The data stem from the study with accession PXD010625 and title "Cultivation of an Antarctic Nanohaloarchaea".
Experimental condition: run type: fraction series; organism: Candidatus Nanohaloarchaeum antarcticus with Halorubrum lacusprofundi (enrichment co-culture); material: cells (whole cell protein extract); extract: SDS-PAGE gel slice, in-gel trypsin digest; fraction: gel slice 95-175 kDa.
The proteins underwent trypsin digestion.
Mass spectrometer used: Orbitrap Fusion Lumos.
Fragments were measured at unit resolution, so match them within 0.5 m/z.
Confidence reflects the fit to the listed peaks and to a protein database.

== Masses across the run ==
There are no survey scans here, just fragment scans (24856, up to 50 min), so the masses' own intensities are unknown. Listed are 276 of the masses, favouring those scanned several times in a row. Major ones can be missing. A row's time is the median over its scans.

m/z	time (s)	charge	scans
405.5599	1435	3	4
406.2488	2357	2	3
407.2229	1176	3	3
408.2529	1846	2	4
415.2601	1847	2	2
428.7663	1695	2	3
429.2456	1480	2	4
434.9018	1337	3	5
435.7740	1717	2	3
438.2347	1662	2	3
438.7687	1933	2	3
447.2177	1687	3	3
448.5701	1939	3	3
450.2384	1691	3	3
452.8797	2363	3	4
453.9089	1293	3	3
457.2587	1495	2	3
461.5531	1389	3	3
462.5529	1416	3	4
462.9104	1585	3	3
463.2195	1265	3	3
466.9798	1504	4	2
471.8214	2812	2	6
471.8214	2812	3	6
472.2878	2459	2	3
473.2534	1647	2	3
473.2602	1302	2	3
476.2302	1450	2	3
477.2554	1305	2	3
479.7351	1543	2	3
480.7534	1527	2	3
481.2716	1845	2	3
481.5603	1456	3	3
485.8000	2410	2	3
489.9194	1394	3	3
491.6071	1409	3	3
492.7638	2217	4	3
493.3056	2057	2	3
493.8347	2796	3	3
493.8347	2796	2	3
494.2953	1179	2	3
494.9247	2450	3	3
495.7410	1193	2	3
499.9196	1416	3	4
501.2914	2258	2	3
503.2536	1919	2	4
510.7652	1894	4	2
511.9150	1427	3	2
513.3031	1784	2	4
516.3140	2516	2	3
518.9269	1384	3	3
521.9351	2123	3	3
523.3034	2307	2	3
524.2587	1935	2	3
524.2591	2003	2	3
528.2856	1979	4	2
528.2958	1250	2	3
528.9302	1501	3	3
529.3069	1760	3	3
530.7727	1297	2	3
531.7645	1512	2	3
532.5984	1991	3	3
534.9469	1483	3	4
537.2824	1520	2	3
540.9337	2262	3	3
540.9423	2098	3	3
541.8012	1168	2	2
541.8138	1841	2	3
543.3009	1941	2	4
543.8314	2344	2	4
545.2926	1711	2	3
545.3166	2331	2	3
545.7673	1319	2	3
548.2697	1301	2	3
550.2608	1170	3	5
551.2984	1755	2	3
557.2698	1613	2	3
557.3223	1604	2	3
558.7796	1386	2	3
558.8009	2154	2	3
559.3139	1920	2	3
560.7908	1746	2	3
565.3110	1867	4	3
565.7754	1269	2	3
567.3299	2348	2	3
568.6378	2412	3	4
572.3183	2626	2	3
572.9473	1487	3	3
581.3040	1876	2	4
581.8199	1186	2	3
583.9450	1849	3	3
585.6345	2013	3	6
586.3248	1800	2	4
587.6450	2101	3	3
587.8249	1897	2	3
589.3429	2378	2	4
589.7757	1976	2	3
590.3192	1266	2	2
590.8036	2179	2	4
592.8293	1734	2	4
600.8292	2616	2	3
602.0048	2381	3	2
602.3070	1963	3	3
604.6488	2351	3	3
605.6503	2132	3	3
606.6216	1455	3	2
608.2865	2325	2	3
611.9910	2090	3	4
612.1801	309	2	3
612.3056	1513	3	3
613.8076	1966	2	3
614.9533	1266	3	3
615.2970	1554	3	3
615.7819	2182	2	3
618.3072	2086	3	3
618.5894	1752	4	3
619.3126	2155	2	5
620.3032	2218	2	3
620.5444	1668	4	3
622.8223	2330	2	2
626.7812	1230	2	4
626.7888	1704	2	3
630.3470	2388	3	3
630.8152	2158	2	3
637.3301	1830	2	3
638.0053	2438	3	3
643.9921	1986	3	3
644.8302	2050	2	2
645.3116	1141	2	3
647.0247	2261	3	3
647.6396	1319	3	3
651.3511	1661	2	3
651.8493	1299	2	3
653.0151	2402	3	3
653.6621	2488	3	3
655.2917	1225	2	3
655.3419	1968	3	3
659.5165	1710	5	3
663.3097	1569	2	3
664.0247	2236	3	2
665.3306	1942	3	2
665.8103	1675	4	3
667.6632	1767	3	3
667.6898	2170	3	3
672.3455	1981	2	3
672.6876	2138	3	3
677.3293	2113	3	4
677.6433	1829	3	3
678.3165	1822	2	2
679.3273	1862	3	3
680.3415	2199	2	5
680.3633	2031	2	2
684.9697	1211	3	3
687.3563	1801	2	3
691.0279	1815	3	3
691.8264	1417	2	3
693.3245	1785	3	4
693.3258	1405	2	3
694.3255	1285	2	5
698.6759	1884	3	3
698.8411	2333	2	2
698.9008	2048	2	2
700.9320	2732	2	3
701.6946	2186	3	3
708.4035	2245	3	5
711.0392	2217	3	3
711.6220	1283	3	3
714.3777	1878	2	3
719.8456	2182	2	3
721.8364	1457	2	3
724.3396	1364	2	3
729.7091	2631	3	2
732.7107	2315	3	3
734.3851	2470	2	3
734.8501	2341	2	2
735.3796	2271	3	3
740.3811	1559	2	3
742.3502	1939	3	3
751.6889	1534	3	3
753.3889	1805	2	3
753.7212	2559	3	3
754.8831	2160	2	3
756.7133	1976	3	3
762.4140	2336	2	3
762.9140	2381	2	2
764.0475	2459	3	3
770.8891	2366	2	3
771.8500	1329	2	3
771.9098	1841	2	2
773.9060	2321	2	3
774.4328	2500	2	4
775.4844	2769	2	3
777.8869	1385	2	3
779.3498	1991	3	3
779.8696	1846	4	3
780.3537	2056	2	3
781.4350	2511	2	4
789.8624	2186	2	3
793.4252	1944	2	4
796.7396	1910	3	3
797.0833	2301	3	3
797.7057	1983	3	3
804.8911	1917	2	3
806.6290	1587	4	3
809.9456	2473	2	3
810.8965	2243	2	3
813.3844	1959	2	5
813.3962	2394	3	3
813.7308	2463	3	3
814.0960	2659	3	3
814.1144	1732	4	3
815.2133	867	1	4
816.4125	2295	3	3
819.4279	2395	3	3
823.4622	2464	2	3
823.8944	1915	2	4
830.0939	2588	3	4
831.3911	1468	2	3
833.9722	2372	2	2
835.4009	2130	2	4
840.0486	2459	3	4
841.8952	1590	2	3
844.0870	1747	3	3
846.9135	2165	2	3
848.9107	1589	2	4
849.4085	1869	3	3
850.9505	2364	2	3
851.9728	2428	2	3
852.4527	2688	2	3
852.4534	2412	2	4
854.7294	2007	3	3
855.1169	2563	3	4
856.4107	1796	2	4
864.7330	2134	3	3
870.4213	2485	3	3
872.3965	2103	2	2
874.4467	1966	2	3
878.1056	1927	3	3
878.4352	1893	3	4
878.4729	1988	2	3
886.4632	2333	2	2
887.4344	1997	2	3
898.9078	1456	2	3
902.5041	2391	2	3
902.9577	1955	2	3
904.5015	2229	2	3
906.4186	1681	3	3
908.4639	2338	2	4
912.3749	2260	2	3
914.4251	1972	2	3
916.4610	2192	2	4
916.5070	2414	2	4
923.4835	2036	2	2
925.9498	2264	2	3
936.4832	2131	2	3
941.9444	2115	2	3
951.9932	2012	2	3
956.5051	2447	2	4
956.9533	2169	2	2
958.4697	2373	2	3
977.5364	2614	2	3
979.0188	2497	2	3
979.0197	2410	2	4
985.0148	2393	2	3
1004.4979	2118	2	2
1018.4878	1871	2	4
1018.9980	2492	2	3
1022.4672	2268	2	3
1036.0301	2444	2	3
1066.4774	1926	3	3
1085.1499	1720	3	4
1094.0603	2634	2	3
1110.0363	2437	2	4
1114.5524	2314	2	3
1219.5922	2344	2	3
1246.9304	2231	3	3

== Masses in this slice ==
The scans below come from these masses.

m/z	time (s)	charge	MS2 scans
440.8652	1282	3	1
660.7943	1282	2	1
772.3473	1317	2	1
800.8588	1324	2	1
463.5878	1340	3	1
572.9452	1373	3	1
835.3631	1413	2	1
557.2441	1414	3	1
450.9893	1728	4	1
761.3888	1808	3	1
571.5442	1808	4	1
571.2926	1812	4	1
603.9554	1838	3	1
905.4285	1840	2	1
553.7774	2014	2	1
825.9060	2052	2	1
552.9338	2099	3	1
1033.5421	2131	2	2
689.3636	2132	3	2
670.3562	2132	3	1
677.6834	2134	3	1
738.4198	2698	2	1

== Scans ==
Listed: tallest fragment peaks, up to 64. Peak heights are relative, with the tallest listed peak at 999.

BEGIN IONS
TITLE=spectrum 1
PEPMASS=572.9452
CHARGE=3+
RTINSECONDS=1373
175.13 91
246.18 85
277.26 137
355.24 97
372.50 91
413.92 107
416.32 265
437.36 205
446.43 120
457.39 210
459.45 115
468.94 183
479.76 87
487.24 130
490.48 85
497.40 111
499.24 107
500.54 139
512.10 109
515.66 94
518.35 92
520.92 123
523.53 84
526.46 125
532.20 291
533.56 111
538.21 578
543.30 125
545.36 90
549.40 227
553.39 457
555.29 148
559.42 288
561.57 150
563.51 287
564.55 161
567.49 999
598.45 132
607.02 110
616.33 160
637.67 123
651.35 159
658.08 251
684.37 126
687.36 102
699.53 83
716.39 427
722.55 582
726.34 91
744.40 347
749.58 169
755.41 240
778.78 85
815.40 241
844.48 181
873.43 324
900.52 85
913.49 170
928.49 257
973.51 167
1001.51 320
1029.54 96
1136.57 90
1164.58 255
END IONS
Identified fragments: y1+ +R at 175.13, y4+ +AGL at 416.32, y5+ +H at 553.39, y5++ at 277.26, y6+ +Y at 716.39, y7+ +Q at 844.48, y8+ +E at 973.51, y8++ at 487.24, b4+ at 559.42, b5+ +G at 616.33, b6+ +Q at 744.40, b7+ +E at 873.43, b7++ at 437.36, b8+ +Q at 1001.51, b9+ +Y at 1164.58, b10++ +H at 651.35
Sequences that fit: {"RC(cam)LEGQEQYHAGLR": "99%"}

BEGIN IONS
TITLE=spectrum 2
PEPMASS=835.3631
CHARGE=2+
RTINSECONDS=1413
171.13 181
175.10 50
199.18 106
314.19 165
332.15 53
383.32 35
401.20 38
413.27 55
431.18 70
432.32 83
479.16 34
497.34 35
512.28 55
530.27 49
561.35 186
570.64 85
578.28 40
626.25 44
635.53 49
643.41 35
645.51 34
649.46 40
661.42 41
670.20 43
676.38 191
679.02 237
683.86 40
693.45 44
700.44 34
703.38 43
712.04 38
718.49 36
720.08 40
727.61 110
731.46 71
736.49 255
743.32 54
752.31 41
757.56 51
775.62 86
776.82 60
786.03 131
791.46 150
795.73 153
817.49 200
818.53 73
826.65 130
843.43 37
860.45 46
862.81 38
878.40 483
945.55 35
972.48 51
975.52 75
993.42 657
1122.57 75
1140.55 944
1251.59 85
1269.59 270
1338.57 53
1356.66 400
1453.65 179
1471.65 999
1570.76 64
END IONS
Identified fragments: y1+ +R at 175.10, y3+ +KE at 432.32, y4+ +E at 561.35, y5+ +D at 676.38, y6+ +D at 791.46, y7+ +S at 878.40, y8+ +D at 993.42, y8++ at 497.34, y9+ +F at 1140.55, y9++ at 570.64, y10+ +E at 1269.59, y10++ at 635.53, y11+ +S at 1356.66, y11++ at 679.02, y12+ +D at 1471.65, y12++ at 736.49, y13+ +V at 1570.76, y13++ at 786.03, b2+ +VV at 199.18, b3+ +D at 314.19, b4+ +S at 401.20, b5+ +E at 530.27, b12++ at 683.86, y7-H2O+ at 860.45, y8-H2O+ at 975.52, y9-H2O+ at 1122.57, y10-H2O+ at 1251.59, y12-H2O+ at 1453.65, y12-H2O++ at 727.61, b4-H2O+ at 383.32, b5-H2O+ at 512.28, a2+ at 171.13, a6+ at 649.46, prec-H2O++ at 826.65
Sequences that fit: {"VVDSEFDSDDEKER": "99%"}

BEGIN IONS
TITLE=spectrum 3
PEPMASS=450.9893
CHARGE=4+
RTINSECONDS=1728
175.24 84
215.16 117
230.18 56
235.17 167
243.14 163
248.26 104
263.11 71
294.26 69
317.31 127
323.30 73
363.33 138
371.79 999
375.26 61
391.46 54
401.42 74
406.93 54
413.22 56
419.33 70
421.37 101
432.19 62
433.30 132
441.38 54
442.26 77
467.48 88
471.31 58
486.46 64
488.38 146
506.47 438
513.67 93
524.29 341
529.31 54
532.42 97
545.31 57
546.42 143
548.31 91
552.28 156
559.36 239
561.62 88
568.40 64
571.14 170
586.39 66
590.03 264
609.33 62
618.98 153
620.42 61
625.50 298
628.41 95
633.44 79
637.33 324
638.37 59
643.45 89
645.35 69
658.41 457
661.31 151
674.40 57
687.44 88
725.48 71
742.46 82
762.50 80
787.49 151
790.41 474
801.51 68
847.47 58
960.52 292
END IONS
Identified fragments: y1+ +R at 175.24, y4++ +AGR at 230.18, y6+ +GE at 645.35, y6++ at 323.30, y7+ +P at 742.46, y7++ at 371.79, y8++ +V at 421.37, y10++ +IG at 506.47, y11++ +E at 571.14, y15+++ at 552.28, b2+ +FD at 263.11, b3+ +R at 419.33, b4+ +E at 548.31, b5+ +I at 661.31, b6+ +E at 790.41, b8+ +IG at 960.52, y4-NH3+ at 442.26, y6-NH3+ at 628.41, y7-NH3+ at 725.48, b5-H2O+ at 643.45, a2+ at 235.17
Sequences that fit: {"FDREIEIGVPGEAGRR": "99%"}

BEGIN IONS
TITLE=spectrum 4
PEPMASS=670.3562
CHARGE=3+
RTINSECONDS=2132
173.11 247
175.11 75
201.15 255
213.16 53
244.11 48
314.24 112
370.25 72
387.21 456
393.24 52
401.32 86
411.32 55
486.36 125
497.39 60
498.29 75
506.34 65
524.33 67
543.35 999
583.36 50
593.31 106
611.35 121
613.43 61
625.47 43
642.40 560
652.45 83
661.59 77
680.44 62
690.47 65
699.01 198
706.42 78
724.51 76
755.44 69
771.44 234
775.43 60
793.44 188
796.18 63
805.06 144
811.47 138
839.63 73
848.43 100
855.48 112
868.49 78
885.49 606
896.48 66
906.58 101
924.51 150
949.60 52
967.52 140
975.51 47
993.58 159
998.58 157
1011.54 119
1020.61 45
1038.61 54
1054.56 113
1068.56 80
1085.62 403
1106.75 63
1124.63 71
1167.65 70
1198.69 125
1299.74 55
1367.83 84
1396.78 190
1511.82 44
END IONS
Identified fragments: y1+ +R at 175.11, y3+ +PD at 387.21, y4+ +V at 486.36, y5+ +G at 543.35, y6+ +V at 642.40, y7+ +E at 771.44, y8+ +N at 885.49, y9+ +L at 998.58, y10+ +S at 1085.62, y11+ +L at 1198.69, y12+ +T at 1299.74, y13+ +P at 1396.78, y13++ at 699.01, y14+ +D at 1511.82, y15++ +P at 805.06, y16++ +S at 848.43, b2+ +TV at 201.15, b3+ +I at 314.24, b4+ +S at 401.32, b5+ +P at 498.29, b6+ +D at 613.43, b8+ +PT at 811.47, b9+ +L at 924.51, b10+ +S at 1011.54, b10++ at 506.34, b11+ +L at 1124.63, b13+ +NE at 1367.83, y3-NH3+ at 370.25, y6-NH3+ at 625.47, y8-NH3+ at 868.49, y10-NH3+ at 1068.56, y16-H2O++ at 839.63, b8-H2O+ at 793.44, b9-H2O+ at 906.58, b10-H2O+ at 993.58, b10-H2O++ at 497.39, b11-H2O+ at 1106.75, a2+ at 173.11
Sequences that fit: {"TVISPDPTLSLNEVGVPDR": "99%"}

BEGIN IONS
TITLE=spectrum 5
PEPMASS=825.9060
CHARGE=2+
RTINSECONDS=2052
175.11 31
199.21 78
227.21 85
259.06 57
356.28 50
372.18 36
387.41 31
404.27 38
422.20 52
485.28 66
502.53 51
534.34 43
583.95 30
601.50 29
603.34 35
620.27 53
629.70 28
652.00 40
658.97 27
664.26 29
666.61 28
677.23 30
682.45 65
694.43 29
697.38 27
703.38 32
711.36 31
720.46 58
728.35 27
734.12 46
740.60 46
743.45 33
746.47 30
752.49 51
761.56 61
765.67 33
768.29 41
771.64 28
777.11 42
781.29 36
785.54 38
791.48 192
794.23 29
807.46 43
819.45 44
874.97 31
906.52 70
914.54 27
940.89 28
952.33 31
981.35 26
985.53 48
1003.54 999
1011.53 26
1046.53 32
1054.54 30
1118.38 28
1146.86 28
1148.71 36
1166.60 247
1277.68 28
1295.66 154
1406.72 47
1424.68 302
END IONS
Identified fragments: y1+ +R at 175.11, y4+ +MLD at 534.34, y6+ +SV at 720.46, y7+ +A at 791.48, y8+ +D at 906.52, y9+ +P at 1003.54, y10+ +Y at 1166.60, y10++ at 583.95, y11+ +E at 1295.66, y12+ +E at 1424.68, b2+ +LI at 227.21, b3+ +E at 356.28, b4+ +E at 485.28, y6-NH3+ at 703.38, y9-H2O+ at 985.53, y11-H2O+ at 1277.68, y12-H2O+ at 1406.72, a2+ at 199.21
Sequences that fit: {"LIEEYPDASVMLDR": "99%"}

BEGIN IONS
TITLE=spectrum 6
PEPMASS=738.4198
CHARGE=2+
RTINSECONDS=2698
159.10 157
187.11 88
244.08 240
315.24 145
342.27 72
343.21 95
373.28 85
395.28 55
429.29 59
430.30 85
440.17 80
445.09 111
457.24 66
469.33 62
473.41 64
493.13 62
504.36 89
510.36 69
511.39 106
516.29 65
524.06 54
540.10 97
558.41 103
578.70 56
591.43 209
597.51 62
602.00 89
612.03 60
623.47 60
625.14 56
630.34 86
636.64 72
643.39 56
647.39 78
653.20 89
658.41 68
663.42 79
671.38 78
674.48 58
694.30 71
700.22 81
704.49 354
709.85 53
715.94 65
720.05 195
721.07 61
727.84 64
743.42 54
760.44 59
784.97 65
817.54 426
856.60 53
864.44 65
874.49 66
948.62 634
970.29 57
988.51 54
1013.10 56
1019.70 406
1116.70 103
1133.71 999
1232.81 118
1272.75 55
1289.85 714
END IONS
Identified fragments: y3+ +LLK at 373.28, y4+ +M at 504.36, y5+ +S at 591.43, y6+ +L at 704.49, y7+ +I at 817.54, y8+ +M at 948.62, y9+ +A at 1019.70, y10+ +N at 1133.71, y11+ +V at 1232.81, y12+ +G at 1289.85, b2+ +SV at 187.11, b3+ +G at 244.08, b4+ +V at 343.21, b5+ +N at 457.24, y10-NH3+ at 1116.70, y10-H2O++ at 558.41, y12-NH3+ at 1272.75, b5-NH3+ at 440.17, b6-NH3+ at 511.39, a2+ at 159.10, a4+ at 315.24, a5+ at 429.29
Sequences that fit: {"SVGVNAMILSMLLK": "99%"}

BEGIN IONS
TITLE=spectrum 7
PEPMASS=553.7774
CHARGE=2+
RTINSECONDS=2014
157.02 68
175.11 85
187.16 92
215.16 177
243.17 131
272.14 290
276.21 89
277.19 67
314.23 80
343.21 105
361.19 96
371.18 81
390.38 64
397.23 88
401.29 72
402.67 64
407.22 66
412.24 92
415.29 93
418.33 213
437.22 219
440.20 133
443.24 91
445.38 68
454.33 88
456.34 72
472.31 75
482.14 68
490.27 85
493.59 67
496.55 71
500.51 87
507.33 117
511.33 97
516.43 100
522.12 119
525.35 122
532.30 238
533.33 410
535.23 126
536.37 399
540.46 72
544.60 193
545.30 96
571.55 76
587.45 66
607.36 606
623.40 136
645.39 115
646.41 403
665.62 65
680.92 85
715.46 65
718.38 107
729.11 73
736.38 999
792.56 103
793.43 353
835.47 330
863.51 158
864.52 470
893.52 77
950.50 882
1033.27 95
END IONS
Identified fragments: y1+ +R at 175.11, y3+ +FD at 437.22, y4+ +V at 536.37, y5+ +A at 607.36, y6+ +E at 736.38, y7+ +V at 835.47, y7++ at 418.33, y8+ +D at 950.50, y9++ +V at 525.35, b3+ +GVD at 272.14, b4+ +V at 371.18, y6-H2O+ at 718.38, b5-H2O+ at 482.14, a4+ at 343.21, a5+ at 472.31
Sequences that fit: {"GVDVEAVFDR": "99%"}

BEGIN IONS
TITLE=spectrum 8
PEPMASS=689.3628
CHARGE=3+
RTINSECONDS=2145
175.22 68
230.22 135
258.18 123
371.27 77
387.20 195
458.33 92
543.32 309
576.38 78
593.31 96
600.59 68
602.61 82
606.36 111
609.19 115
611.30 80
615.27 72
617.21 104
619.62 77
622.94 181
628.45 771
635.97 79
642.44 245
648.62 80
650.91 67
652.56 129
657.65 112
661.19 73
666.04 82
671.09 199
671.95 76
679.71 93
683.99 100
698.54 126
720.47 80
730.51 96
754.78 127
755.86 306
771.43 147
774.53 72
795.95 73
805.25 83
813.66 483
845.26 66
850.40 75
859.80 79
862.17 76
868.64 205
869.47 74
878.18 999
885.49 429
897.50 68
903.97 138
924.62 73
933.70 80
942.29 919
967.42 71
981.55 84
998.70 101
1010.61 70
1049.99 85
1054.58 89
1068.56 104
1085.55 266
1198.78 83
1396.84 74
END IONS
Relative to scan 4, this peptide measures about 57.02 Da heavier. Recurring here: that scan's y6+, y7+, y8+, y9+, y10+, y11+, y13+ and y15++. Moved by the same mass: scan 4's b2+ to 258.18, b3+ to 371.27, b4+ to 458.33, b9+ to 981.55, b10+ to 1068.56.
Identified fragments: y1+ +R at 175.22, y3+ +PD at 387.20, y5+ +GV at 543.32, y6+ +V at 642.44, y7+ +E at 771.43, y8+ +N at 885.49, y9+ +L at 998.70, y10+ +S at 1085.55, y11+ +L at 1198.78, y13+ +PT at 1396.84, y15++ +PD at 805.25, b2+ +(cam)-TV at 258.18, b3+ +I at 371.27, b4+ +S at 458.33, b9+ at 981.55, b10+ +S at 1068.56, b12++ +LN at 648.62, y15-H2O++ at 795.95, b8-H2O+ at 850.40, a2+ at 230.22
Sequences that fit: {"(cam)-TVISPDPTLSLNEVGVPDR": "55%"}

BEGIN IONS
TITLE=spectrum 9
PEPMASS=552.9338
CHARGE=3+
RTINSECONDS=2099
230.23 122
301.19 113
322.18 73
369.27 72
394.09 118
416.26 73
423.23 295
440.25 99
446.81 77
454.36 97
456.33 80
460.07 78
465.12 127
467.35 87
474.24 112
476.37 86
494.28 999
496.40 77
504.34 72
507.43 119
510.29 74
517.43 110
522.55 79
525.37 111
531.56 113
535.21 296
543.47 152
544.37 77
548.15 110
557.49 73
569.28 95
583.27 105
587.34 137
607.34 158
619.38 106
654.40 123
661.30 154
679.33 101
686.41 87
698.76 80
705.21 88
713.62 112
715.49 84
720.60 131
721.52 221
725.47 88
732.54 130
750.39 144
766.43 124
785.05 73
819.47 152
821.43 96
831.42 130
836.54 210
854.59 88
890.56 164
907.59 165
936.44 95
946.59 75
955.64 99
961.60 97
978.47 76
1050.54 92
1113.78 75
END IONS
Identified fragments: y2+ +FR at 322.18, y3+ +T at 423.23, y4+ +A at 494.28, y5+ +I at 607.34, y6+ +N at 721.52, y7+ +D at 836.54, y8+ +A at 907.59, y8++ at 454.36, y9+ +A at 978.47, b3+ +YDD at 394.09, b4+ +A at 465.12, b6+ +LT at 679.33, b7+ +A at 750.39, b8+ +A at 821.43, b9+ +D at 936.44, b10+ +N at 1050.54, b6-H2O+ at 661.30
Sequences that fit: {"YDDALTAADNIATFR": "99%"}

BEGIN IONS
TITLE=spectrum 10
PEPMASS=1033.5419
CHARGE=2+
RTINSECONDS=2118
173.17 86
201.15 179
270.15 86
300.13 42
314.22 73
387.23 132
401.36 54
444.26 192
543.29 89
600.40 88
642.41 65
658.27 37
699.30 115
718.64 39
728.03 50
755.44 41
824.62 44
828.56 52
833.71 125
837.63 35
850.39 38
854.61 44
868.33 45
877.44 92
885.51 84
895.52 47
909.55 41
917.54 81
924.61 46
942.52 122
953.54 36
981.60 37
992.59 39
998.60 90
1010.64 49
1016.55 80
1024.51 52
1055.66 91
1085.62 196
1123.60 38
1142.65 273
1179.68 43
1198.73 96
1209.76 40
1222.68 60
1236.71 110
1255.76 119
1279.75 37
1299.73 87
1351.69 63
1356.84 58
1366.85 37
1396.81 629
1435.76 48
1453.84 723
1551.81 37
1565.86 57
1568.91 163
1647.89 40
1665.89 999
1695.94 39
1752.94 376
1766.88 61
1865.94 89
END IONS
Against scan 4, this peptide measures about 57.02 Da heavier. The peaks in common include scan 4's b2+, b3+ and b4+. Shifted by that mass: that scan's y3+ to 444.26, y4+ to 543.29, y5+ to 600.40, y6+ to 699.30, y7+ to 828.56.
Identified fragments: y3+ +PD(cam)R at 444.26, y4+ +V at 543.29, y5+ +G at 600.40, y6+ +V at 699.30, y7+ +E at 828.56, y8+ +N at 942.52, y9+ +L at 1055.66, y10+ +S at 1142.65, y11+ +L at 1255.76, y12+ +T at 1356.84, y13+ +P at 1453.84, y14+ +D at 1568.91, y15+ +P at 1665.89, y15++ at 833.71, y16+ +S at 1752.94, y16++ at 877.44, y17+ +I at 1865.94, b2+ +TV at 201.15, b3+ +I at 314.22, b4+ +S at 401.36, y13-H2O+ at 1435.76, y14-NH3+ at 1551.81, y15-H2O+ at 1647.89, y15-H2O++ at 824.62, a2+ at 173.17, prec-H2O++ at 1024.51
Sequences that fit: {"TVISPDPTLSLNEVGVPD(cam)R": "60%", "TVISPDPTLSLNE(cam)VGVPDR": "5%"}
Too few site-determining ions to place the modification firmly.

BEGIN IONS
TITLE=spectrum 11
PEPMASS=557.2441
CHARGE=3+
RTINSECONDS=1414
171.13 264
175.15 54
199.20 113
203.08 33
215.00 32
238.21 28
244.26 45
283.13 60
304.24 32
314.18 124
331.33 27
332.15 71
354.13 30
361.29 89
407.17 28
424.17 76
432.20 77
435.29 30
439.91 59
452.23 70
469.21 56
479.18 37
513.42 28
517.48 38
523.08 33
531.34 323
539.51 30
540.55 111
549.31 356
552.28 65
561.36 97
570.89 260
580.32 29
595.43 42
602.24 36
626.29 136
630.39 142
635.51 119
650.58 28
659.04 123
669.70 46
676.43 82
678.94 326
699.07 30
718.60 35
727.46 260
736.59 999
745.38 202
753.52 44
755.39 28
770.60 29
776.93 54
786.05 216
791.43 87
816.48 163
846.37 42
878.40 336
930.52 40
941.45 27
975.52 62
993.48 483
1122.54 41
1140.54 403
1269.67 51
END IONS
The same neutral mass as scan 2, in a different charge state and at about the same time. Shared peaks include scan 2's y8+, y9+, y9++, y10+, y10++, y11++, y12++ and y13++.
Identified fragments: y1+ +R at 175.15, y2+ +E at 304.24, y4+ +EK at 561.36, y5+ +D at 676.43, y6+ +D at 791.43, y7+ +S at 878.40, y7++ at 439.91, y8+ +D at 993.48, y9+ +F at 1140.54, y9++ at 570.89, y10+ +E at 1269.67, y10++ at 635.51, y11++ +S at 678.94, y12++ +D at 736.59, y13++ +V at 786.05, b2+ +VV at 199.20, b3+ +D at 314.18, y9-H2O+ at 1122.54, y10-H2O++ at 626.29, y12-H2O++ at 727.46, y13-H2O++ at 776.93, a2+ at 171.13
Sequences that fit: {"VVDSEFDSDDEKER": "99%"}

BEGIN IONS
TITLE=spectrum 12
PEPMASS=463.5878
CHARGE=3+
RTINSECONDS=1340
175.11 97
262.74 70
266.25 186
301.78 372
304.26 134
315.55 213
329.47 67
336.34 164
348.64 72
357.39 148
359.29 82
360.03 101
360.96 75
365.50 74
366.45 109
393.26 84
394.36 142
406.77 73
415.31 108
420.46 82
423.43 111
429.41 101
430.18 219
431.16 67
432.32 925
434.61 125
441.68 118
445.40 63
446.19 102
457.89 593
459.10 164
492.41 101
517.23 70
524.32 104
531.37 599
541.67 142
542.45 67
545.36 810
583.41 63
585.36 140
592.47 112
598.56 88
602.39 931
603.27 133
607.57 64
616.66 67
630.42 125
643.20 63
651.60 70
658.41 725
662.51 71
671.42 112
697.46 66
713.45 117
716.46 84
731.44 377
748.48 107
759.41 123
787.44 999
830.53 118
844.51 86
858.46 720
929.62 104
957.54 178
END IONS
Identified fragments: y1+ +R at 175.11, y2+ +E at 304.26, y3+ +K at 432.32, y4+ +V at 531.37, y4++ at 266.25, y5+ +A at 602.39, y5++ at 301.78, y6+ +E at 731.44, y6++ at 366.45, y7+ +L at 844.51, y11++ at 651.60, b5+ at 545.36, b6+ +L at 658.41, b7+ +E at 787.44, b7++ at 394.36, b8+ +A at 858.46, b9+ +V at 957.54, y3-NH3+ at 415.31, y5-NH3+ at 585.36, y6-H2O+ at 713.45, prec-H2O+++ at 457.89, y5+ M+1 at 603.27
Sequences that fit: {"STRAELEAVKER": "99%"}

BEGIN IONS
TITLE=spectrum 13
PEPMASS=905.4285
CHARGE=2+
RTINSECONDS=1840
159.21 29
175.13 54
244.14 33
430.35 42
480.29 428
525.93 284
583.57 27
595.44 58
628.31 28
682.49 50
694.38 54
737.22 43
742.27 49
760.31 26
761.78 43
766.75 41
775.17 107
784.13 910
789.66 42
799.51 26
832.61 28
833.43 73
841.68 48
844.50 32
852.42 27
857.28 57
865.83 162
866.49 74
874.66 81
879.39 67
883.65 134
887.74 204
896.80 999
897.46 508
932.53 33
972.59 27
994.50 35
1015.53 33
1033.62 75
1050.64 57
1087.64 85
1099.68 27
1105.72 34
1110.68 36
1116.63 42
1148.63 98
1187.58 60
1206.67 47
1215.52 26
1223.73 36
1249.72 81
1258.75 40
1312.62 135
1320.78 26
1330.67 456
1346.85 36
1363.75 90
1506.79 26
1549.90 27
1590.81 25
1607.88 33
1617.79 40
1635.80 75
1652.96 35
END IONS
Identified fragments: y1+ +R at 175.13, y4+ +GFT at 480.29, y5+ +D at 595.44, y6+ +V at 694.38, y9+ +TVR at 1050.64, y9++ at 525.93, y10++ +D at 583.57, y13++ +WNT at 784.13, y14++ +D at 841.68, b2+ +QD at 244.14, b3+ +W at 430.35, b6+ +NTD at 760.31, b9+ +TVR at 1116.63, b10+ +V at 1215.52, b11+ +D at 1330.67, b14+ +GFT at 1635.80, y9-NH3+ at 1033.62, y10-NH3+ at 1148.63, y11-NH3+ at 1249.72, y12-NH3+ at 1363.75, y13-H2O++ at 775.17, b5-NH3+ at 628.31, b6-H2O+ at 742.27, b7-NH3+ at 844.50, b9-NH3+ at 1099.68, b11-H2O+ at 1312.62, b14-H2O+ at 1617.79, a13+ at 1506.79, a14+ at 1607.88, prec-H2O++ at 896.80, immonium W at 159.21
Sequences that fit: {"QDWNTDTVRVDGFTR": "99%"}

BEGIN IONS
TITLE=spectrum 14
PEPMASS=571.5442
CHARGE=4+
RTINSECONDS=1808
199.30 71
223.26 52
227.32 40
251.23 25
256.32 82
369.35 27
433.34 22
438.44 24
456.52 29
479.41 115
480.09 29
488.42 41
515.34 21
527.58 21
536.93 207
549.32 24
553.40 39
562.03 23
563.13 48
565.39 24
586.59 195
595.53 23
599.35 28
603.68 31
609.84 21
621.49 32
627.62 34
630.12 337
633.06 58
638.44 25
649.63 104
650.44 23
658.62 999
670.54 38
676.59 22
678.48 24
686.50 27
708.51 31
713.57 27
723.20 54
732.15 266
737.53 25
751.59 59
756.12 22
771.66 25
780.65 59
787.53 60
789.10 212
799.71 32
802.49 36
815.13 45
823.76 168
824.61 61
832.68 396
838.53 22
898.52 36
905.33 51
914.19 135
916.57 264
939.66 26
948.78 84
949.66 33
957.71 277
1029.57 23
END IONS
Identified fragments: y8++ at 479.41, y9++ +D at 536.93, y10++ +V at 586.59, y11++ +S at 630.12, y12++ +G at 658.62, y13++ +F at 732.15, y14++ +N at 789.10, y15++ +S at 832.68, y16++ +Y at 914.19, b3+ +AAL at 256.32, b4+ +L at 369.35, y12-H2O++ at 649.63, y15-H2O++ or y15-NH3++ at 823.76, y17-H2O++ or y17-NH3++ at 948.78, y17++ or y8+ at 957.71
Sequences that fit: {"AALLSYSNFGSVDNEGTRKPR selected as M+1": "99%"}

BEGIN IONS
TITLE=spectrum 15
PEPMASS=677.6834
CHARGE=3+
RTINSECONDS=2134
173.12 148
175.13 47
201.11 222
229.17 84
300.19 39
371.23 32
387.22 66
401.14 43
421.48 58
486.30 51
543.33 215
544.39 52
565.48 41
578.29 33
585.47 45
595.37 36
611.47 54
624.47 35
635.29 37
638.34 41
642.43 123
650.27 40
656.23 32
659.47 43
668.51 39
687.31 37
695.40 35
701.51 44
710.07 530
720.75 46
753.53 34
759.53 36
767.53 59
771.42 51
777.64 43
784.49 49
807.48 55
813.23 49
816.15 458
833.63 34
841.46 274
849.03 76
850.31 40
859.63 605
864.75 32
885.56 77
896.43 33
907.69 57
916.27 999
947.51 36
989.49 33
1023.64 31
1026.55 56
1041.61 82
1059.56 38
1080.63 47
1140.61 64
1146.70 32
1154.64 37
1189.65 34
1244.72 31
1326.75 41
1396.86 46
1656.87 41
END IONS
Relative to scan 4, this peptide measures about 21.98 Da heavier. Recurring here: scan 4's y1+, y3+, y4+, y5+, y6+, y7+, y8+ and y13+. Moved by the same mass, divided by the ion's charge: that scan's b6+ to 635.29, b11+ to 1146.70, y15++ to 816.15, y16++ to 859.63.
Identified fragments: y1+ +R at 175.13, y3+ +PD at 387.22, y4+ +V at 486.30, y5+ +G at 543.33, y6+ +V at 642.43, y7+ +E at 771.42, y8+ +N at 885.56, y13+ at 1396.86, y14++ +D(na) at 767.53, y15++ +P at 816.15, y16++ +S at 859.63, y17++ +I at 916.27, b2+ +TV at 201.11, b4+ +IS at 401.14, b6+ +PD(na) at 635.29, b11+ at 1146.70, b13++ +NE at 695.40, a2+ at 173.12, y5+ M+1 at 544.39
Sequences that fit: {"TVISPDPTLSLNEVGVPDR, carrying a sodium ion in place of a proton (+21.982 Da) at an undetermined site": "90%"}

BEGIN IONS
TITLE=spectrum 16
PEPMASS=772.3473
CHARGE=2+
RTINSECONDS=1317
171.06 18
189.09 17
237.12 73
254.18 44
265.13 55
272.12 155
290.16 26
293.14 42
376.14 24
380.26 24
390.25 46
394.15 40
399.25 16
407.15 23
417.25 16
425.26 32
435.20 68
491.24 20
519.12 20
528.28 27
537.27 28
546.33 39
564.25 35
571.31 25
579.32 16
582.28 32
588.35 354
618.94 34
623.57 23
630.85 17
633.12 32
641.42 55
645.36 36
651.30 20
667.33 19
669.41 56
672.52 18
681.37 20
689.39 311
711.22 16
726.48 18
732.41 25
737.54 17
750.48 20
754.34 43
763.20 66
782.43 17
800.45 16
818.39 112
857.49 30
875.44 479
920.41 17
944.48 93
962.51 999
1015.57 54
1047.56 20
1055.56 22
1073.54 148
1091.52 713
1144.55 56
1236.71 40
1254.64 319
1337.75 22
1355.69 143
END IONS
Identified fragments: y4+ at 390.25, y6+ +PT at 588.35, y7+ +T at 689.39, y8+ +E at 818.39, y9+ +G at 875.44, y10+ +S at 962.51, y11+ +E at 1091.52, y11++ at 546.33, y12+ +Y at 1254.64, y13+ +T at 1355.69, b2+ +ST at 189.09, b3+ +T at 290.16, b5+ +YE at 582.28, b6+ +S at 669.41, y6-NH3+ at 571.31, y8-H2O+ at 800.45, y9-H2O+ at 857.49, y10-H2O+ at 944.48, y11-H2O+ at 1073.54, y11-H2O++ at 537.27, y12-H2O+ at 1236.71, y13-H2O+ at 1337.75, b3-H2O+ at 272.12, b4-H2O+ at 435.20, b5-H2O+ at 564.25, b6-H2O+ at 651.30, a4+ at 425.26, a6+ at 641.42
Sequences that fit: {"STTYESGETPTGGTR": "99%"}

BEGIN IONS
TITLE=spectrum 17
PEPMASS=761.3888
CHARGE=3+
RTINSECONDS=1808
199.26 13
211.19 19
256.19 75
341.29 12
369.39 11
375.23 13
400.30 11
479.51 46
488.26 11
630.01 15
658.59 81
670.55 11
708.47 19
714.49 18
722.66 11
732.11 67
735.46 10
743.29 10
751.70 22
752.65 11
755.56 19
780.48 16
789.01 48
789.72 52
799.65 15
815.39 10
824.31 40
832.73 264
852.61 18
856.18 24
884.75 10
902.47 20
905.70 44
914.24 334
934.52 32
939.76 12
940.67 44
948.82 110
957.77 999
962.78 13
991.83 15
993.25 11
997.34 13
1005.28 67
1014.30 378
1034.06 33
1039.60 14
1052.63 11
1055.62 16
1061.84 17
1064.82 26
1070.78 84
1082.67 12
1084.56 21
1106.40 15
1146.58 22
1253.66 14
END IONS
Identified fragments: y8++ at 479.51, y12++ at 658.59, y14++ +NF at 789.01, y15++ +S at 832.73, y16++ +Y at 914.24, y18++ +LS at 1014.30, y19++ +L at 1070.78, b3+ +AAL at 256.19, y17-H2O++ or y17-NH3++ at 948.82, y17++ or y8+ at 957.77
Sequences that fit: {"AALLSYSNFGSVDNEGTRKPR": "99%"}

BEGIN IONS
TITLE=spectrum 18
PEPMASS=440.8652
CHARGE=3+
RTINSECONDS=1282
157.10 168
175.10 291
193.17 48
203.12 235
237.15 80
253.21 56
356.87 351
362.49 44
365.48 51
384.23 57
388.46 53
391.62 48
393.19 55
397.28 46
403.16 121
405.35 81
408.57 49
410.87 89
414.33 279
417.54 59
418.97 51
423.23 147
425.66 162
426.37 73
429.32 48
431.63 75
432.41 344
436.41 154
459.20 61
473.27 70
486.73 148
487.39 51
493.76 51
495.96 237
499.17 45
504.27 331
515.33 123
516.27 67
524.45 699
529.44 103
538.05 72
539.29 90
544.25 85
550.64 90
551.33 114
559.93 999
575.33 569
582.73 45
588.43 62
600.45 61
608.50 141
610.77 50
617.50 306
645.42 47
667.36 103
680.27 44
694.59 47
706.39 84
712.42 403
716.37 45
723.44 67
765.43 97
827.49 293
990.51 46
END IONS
Identified fragments: y1+ +R at 175.10, y3+ +VE at 403.16, y4+ +T at 504.27, y5+ +A at 575.33, y6+ +H at 712.42, y6++ at 356.87, y7+ +D at 827.49, y7++ at 414.33, y8+ +Y at 990.51, y8++ at 495.96, y9++ +G at 524.45, y10++ +A at 559.93, y11++ +D at 617.50, b2+ +SD at 203.12, y1-H2O+ at 157.10, y7-H2O++ at 405.35, y8-H2O++ at 486.73, y9-H2O++ at 515.33, y11-H2O++ at 608.50
Sequences that fit: {"SDAGYDHATVER": "99%"}

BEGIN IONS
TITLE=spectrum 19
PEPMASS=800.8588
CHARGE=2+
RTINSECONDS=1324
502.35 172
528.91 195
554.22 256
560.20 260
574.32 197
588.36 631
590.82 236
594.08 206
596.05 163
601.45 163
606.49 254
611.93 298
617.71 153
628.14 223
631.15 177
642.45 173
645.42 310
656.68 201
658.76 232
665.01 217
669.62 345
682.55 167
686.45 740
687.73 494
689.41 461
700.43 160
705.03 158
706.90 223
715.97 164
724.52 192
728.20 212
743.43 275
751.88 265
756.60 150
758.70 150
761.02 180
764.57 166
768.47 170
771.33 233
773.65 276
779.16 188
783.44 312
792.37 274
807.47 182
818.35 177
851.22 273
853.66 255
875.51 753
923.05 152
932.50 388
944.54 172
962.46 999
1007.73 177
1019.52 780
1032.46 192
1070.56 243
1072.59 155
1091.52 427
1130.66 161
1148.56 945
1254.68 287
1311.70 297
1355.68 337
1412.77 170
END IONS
Identified fragments: y6+ at 588.36, y7+ +T at 689.41, y8+ +E at 818.35, y9+ +G at 875.51, y10+ +S at 962.46, y11+ +E(cam) at 1148.56, y12+ +Y at 1311.70, y13+ +T at 1412.77, y13++ at 706.90, b7+ at 783.44
Sequences that fit: {"STTYE(cam)SGETPTGGTR": "40%", "STTYESGE(cam)TPTGGTR": "25%", "(cam)-STTYESGETPTGGTR": "5%"}
Too few site-determining ions to place the modification firmly.

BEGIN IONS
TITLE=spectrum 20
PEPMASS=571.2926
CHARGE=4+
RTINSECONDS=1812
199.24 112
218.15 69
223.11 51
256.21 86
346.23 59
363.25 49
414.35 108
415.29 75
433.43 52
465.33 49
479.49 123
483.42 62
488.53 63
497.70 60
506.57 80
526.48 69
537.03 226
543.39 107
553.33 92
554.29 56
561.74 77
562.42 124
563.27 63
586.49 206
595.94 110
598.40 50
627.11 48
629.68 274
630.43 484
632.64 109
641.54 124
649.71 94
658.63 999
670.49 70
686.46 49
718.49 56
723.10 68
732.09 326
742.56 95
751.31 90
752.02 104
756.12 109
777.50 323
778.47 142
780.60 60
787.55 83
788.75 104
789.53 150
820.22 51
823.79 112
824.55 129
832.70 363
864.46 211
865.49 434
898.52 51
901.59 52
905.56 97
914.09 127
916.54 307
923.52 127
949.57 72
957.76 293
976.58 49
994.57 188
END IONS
Same neutral mass as scan 17, at another charge and at about the same time. Recurring here: scan 17's b3+, y8++, y12++, y14++, y15++ and y16++.
Identified fragments: y8++ at 479.49, y9++ +D at 537.03, y10++ +V at 586.49, y11++ +S at 629.68, y12++ +G at 658.63, y13++ +F at 732.09, y14++ +N at 788.75, y15++ +S at 832.70, y16++ +Y at 914.09, b3+ +AAL at 256.21, b9-H2O+ at 949.57, y17++ or y8+ at 957.76
Sequences that fit: {"AALLSYSNFGSVDNEGTRKPR": "99%"}

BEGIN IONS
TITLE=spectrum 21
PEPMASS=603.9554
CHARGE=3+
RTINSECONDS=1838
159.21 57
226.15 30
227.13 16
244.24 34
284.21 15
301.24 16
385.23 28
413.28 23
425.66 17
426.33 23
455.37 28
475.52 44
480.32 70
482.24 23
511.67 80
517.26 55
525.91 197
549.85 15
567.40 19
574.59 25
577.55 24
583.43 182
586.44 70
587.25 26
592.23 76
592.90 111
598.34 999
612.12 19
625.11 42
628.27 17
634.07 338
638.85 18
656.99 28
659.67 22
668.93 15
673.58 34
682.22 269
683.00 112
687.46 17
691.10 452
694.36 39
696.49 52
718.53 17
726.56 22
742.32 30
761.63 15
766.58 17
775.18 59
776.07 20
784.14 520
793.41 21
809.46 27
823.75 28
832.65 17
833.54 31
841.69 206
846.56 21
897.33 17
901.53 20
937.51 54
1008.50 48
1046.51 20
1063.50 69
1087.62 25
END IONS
Same neutral mass as scan 13, in a different charge state and at about the same time. Shared peaks include scan 13's b2+, y4+, y9++, y10++, y13++ and y14++.
Identified fragments: y4+ at 480.32, y8++ at 475.52, y9++ +T at 525.91, y10++ +D at 583.43, y11++ +T at 634.07, y12++ +N at 691.10, y13++ +W at 784.14, y14++ +D at 841.69, b2+ +QD at 244.24, b2-H2O+ at 226.15, b3-NH3+ at 413.28, b6-H2O+ at 742.32, y12-H2O++ or y12-NH3++ at 682.22, prec-H2O+++ at 598.34, immonium W at 159.21
Sequences that fit: {"QDWNTDTVRVDGFTR": "99%"}

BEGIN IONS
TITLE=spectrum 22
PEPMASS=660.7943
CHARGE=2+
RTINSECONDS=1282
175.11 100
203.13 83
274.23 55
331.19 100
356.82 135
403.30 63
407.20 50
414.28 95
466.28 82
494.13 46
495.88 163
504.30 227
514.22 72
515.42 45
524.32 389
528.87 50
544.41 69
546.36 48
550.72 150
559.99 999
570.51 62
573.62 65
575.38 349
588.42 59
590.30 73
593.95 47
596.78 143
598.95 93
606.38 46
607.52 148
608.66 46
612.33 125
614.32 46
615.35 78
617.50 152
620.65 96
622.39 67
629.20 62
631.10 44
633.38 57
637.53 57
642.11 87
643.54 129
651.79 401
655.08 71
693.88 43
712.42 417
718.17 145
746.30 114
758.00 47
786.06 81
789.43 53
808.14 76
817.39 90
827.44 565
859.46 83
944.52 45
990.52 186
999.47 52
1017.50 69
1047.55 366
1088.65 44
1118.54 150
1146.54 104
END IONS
Same neutral mass as scan 18, at another charge and at about the same time. Shared peaks include that scan's y6++, y7+, y7++, y8+, y8++, y9++, y10++ and y11++.
Identified fragments: y3+ +VER at 403.30, y4+ +T at 504.30, y5+ +A at 575.38, y6+ +H at 712.42, y6++ at 356.82, y7+ +D at 827.44, y7++ at 414.28, y8+ +Y at 990.52, y8++ at 495.88, y9+ +G at 1047.55, y9++ at 524.32, y10+ +A at 1118.54, y10++ at 559.99, y11++ +D at 617.50, b2+ +SD at 203.13, b3+ +A at 274.23, b4+ +G at 331.19, b5+ +Y at 494.13, b7+ +DH at 746.30, b8+ +A at 817.39, b10+ +TV at 1017.50, b11+ +E at 1146.54, b10-H2O+ at 999.47, a5+ at 466.28, a8+ at 789.43, a2+ or y1+ at 175.11, prec-H2O++ at 651.79
Sequences that fit: {"SDAGYDHATVER": "99%"}

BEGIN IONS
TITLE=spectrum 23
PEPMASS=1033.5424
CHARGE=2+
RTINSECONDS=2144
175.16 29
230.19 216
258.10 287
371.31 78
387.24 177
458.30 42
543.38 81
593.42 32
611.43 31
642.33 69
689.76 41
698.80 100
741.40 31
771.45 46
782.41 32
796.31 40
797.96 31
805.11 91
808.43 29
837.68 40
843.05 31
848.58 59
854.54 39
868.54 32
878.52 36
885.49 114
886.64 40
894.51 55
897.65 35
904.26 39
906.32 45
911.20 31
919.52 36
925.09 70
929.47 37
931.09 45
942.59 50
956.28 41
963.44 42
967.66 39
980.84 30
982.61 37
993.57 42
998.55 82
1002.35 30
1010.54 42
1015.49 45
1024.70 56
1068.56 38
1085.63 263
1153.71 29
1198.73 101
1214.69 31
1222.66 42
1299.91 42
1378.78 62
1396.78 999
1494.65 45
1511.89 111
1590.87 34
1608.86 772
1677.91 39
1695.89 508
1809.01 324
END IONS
Compared with scan 4, the neutral mass is about 57.02 Da heavier. Shared peaks include scan 4's y9+, y10+, y11+, y13+, y13++, y14+, y15++ and y16++. Moved by the same mass: that scan's b2+ to 258.10, b3+ to 371.31, b4+ to 458.30.
Identified fragments: y1+ +R at 175.16, y3+ +PD at 387.24, y5+ +GV at 543.38, y7+ +EV at 771.45, y8+ +N at 885.49, y9+ +L at 998.55, y10+ +S at 1085.63, y11+ +L at 1198.73, y13+ +PT at 1396.78, y13++ at 698.80, y14+ +D at 1511.89, y15+ +P at 1608.86, y15++ at 805.11, y16+ +S at 1695.89, y16++ at 848.58, y17+ +I at 1809.01, b2+ +(cam)-TV at 258.10, b3+ +I at 371.31, b4+ +S at 458.30, y13-H2O+ at 1378.78, y15-H2O+ at 1590.87, y16-H2O+ at 1677.91, a2+ at 230.19, a11+ at 1153.71, prec-H2O++ at 1024.70, y8+ M+1 at 886.64
Sequences that fit: {"(cam)-TVISPDPTLSLNEVGVPDR": "60%"}

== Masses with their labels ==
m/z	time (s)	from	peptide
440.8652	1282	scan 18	SDAGYDHATVER
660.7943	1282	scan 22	SDAGYDHATVER
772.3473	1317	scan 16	STTYESGETPTGGTR
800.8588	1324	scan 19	STTYE(cam)SGETPTGGTR (only a guess)
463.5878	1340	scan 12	STRAELEAVKER
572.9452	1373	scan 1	RC(cam)LEGQEQYHAGLR
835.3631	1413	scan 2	VVDSEFDSDDEKER
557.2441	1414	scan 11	VVDSEFDSDDEKER
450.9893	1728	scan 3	FDREIEIGVPGEAGRR
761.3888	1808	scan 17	AALLSYSNFGSVDNEGTRKPR
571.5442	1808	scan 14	AALLSYSNFGSVDNEGTRKPR selected as M+1
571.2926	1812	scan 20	AALLSYSNFGSVDNEGTRKPR
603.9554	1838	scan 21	QDWNTDTVRVDGFTR
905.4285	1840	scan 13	QDWNTDTVRVDGFTR
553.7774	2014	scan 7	GVDVEAVFDR
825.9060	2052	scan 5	LIEEYPDASVMLDR
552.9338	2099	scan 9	YDDALTAADNIATFR
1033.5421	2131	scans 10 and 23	(cam)-TVISPDPTLSLNEVGVPDR (uncertain)
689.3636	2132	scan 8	(cam)-TVISPDPTLSLNEVGVPDR (uncertain)
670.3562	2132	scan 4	TVISPDPTLSLNEVGVPDR
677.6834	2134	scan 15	TVISPDPTLSLNEVGVPDR plus a sodium ion in place of a proton (+21.982 Da), site not determined
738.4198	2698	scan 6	SVGVNAMILSMLLK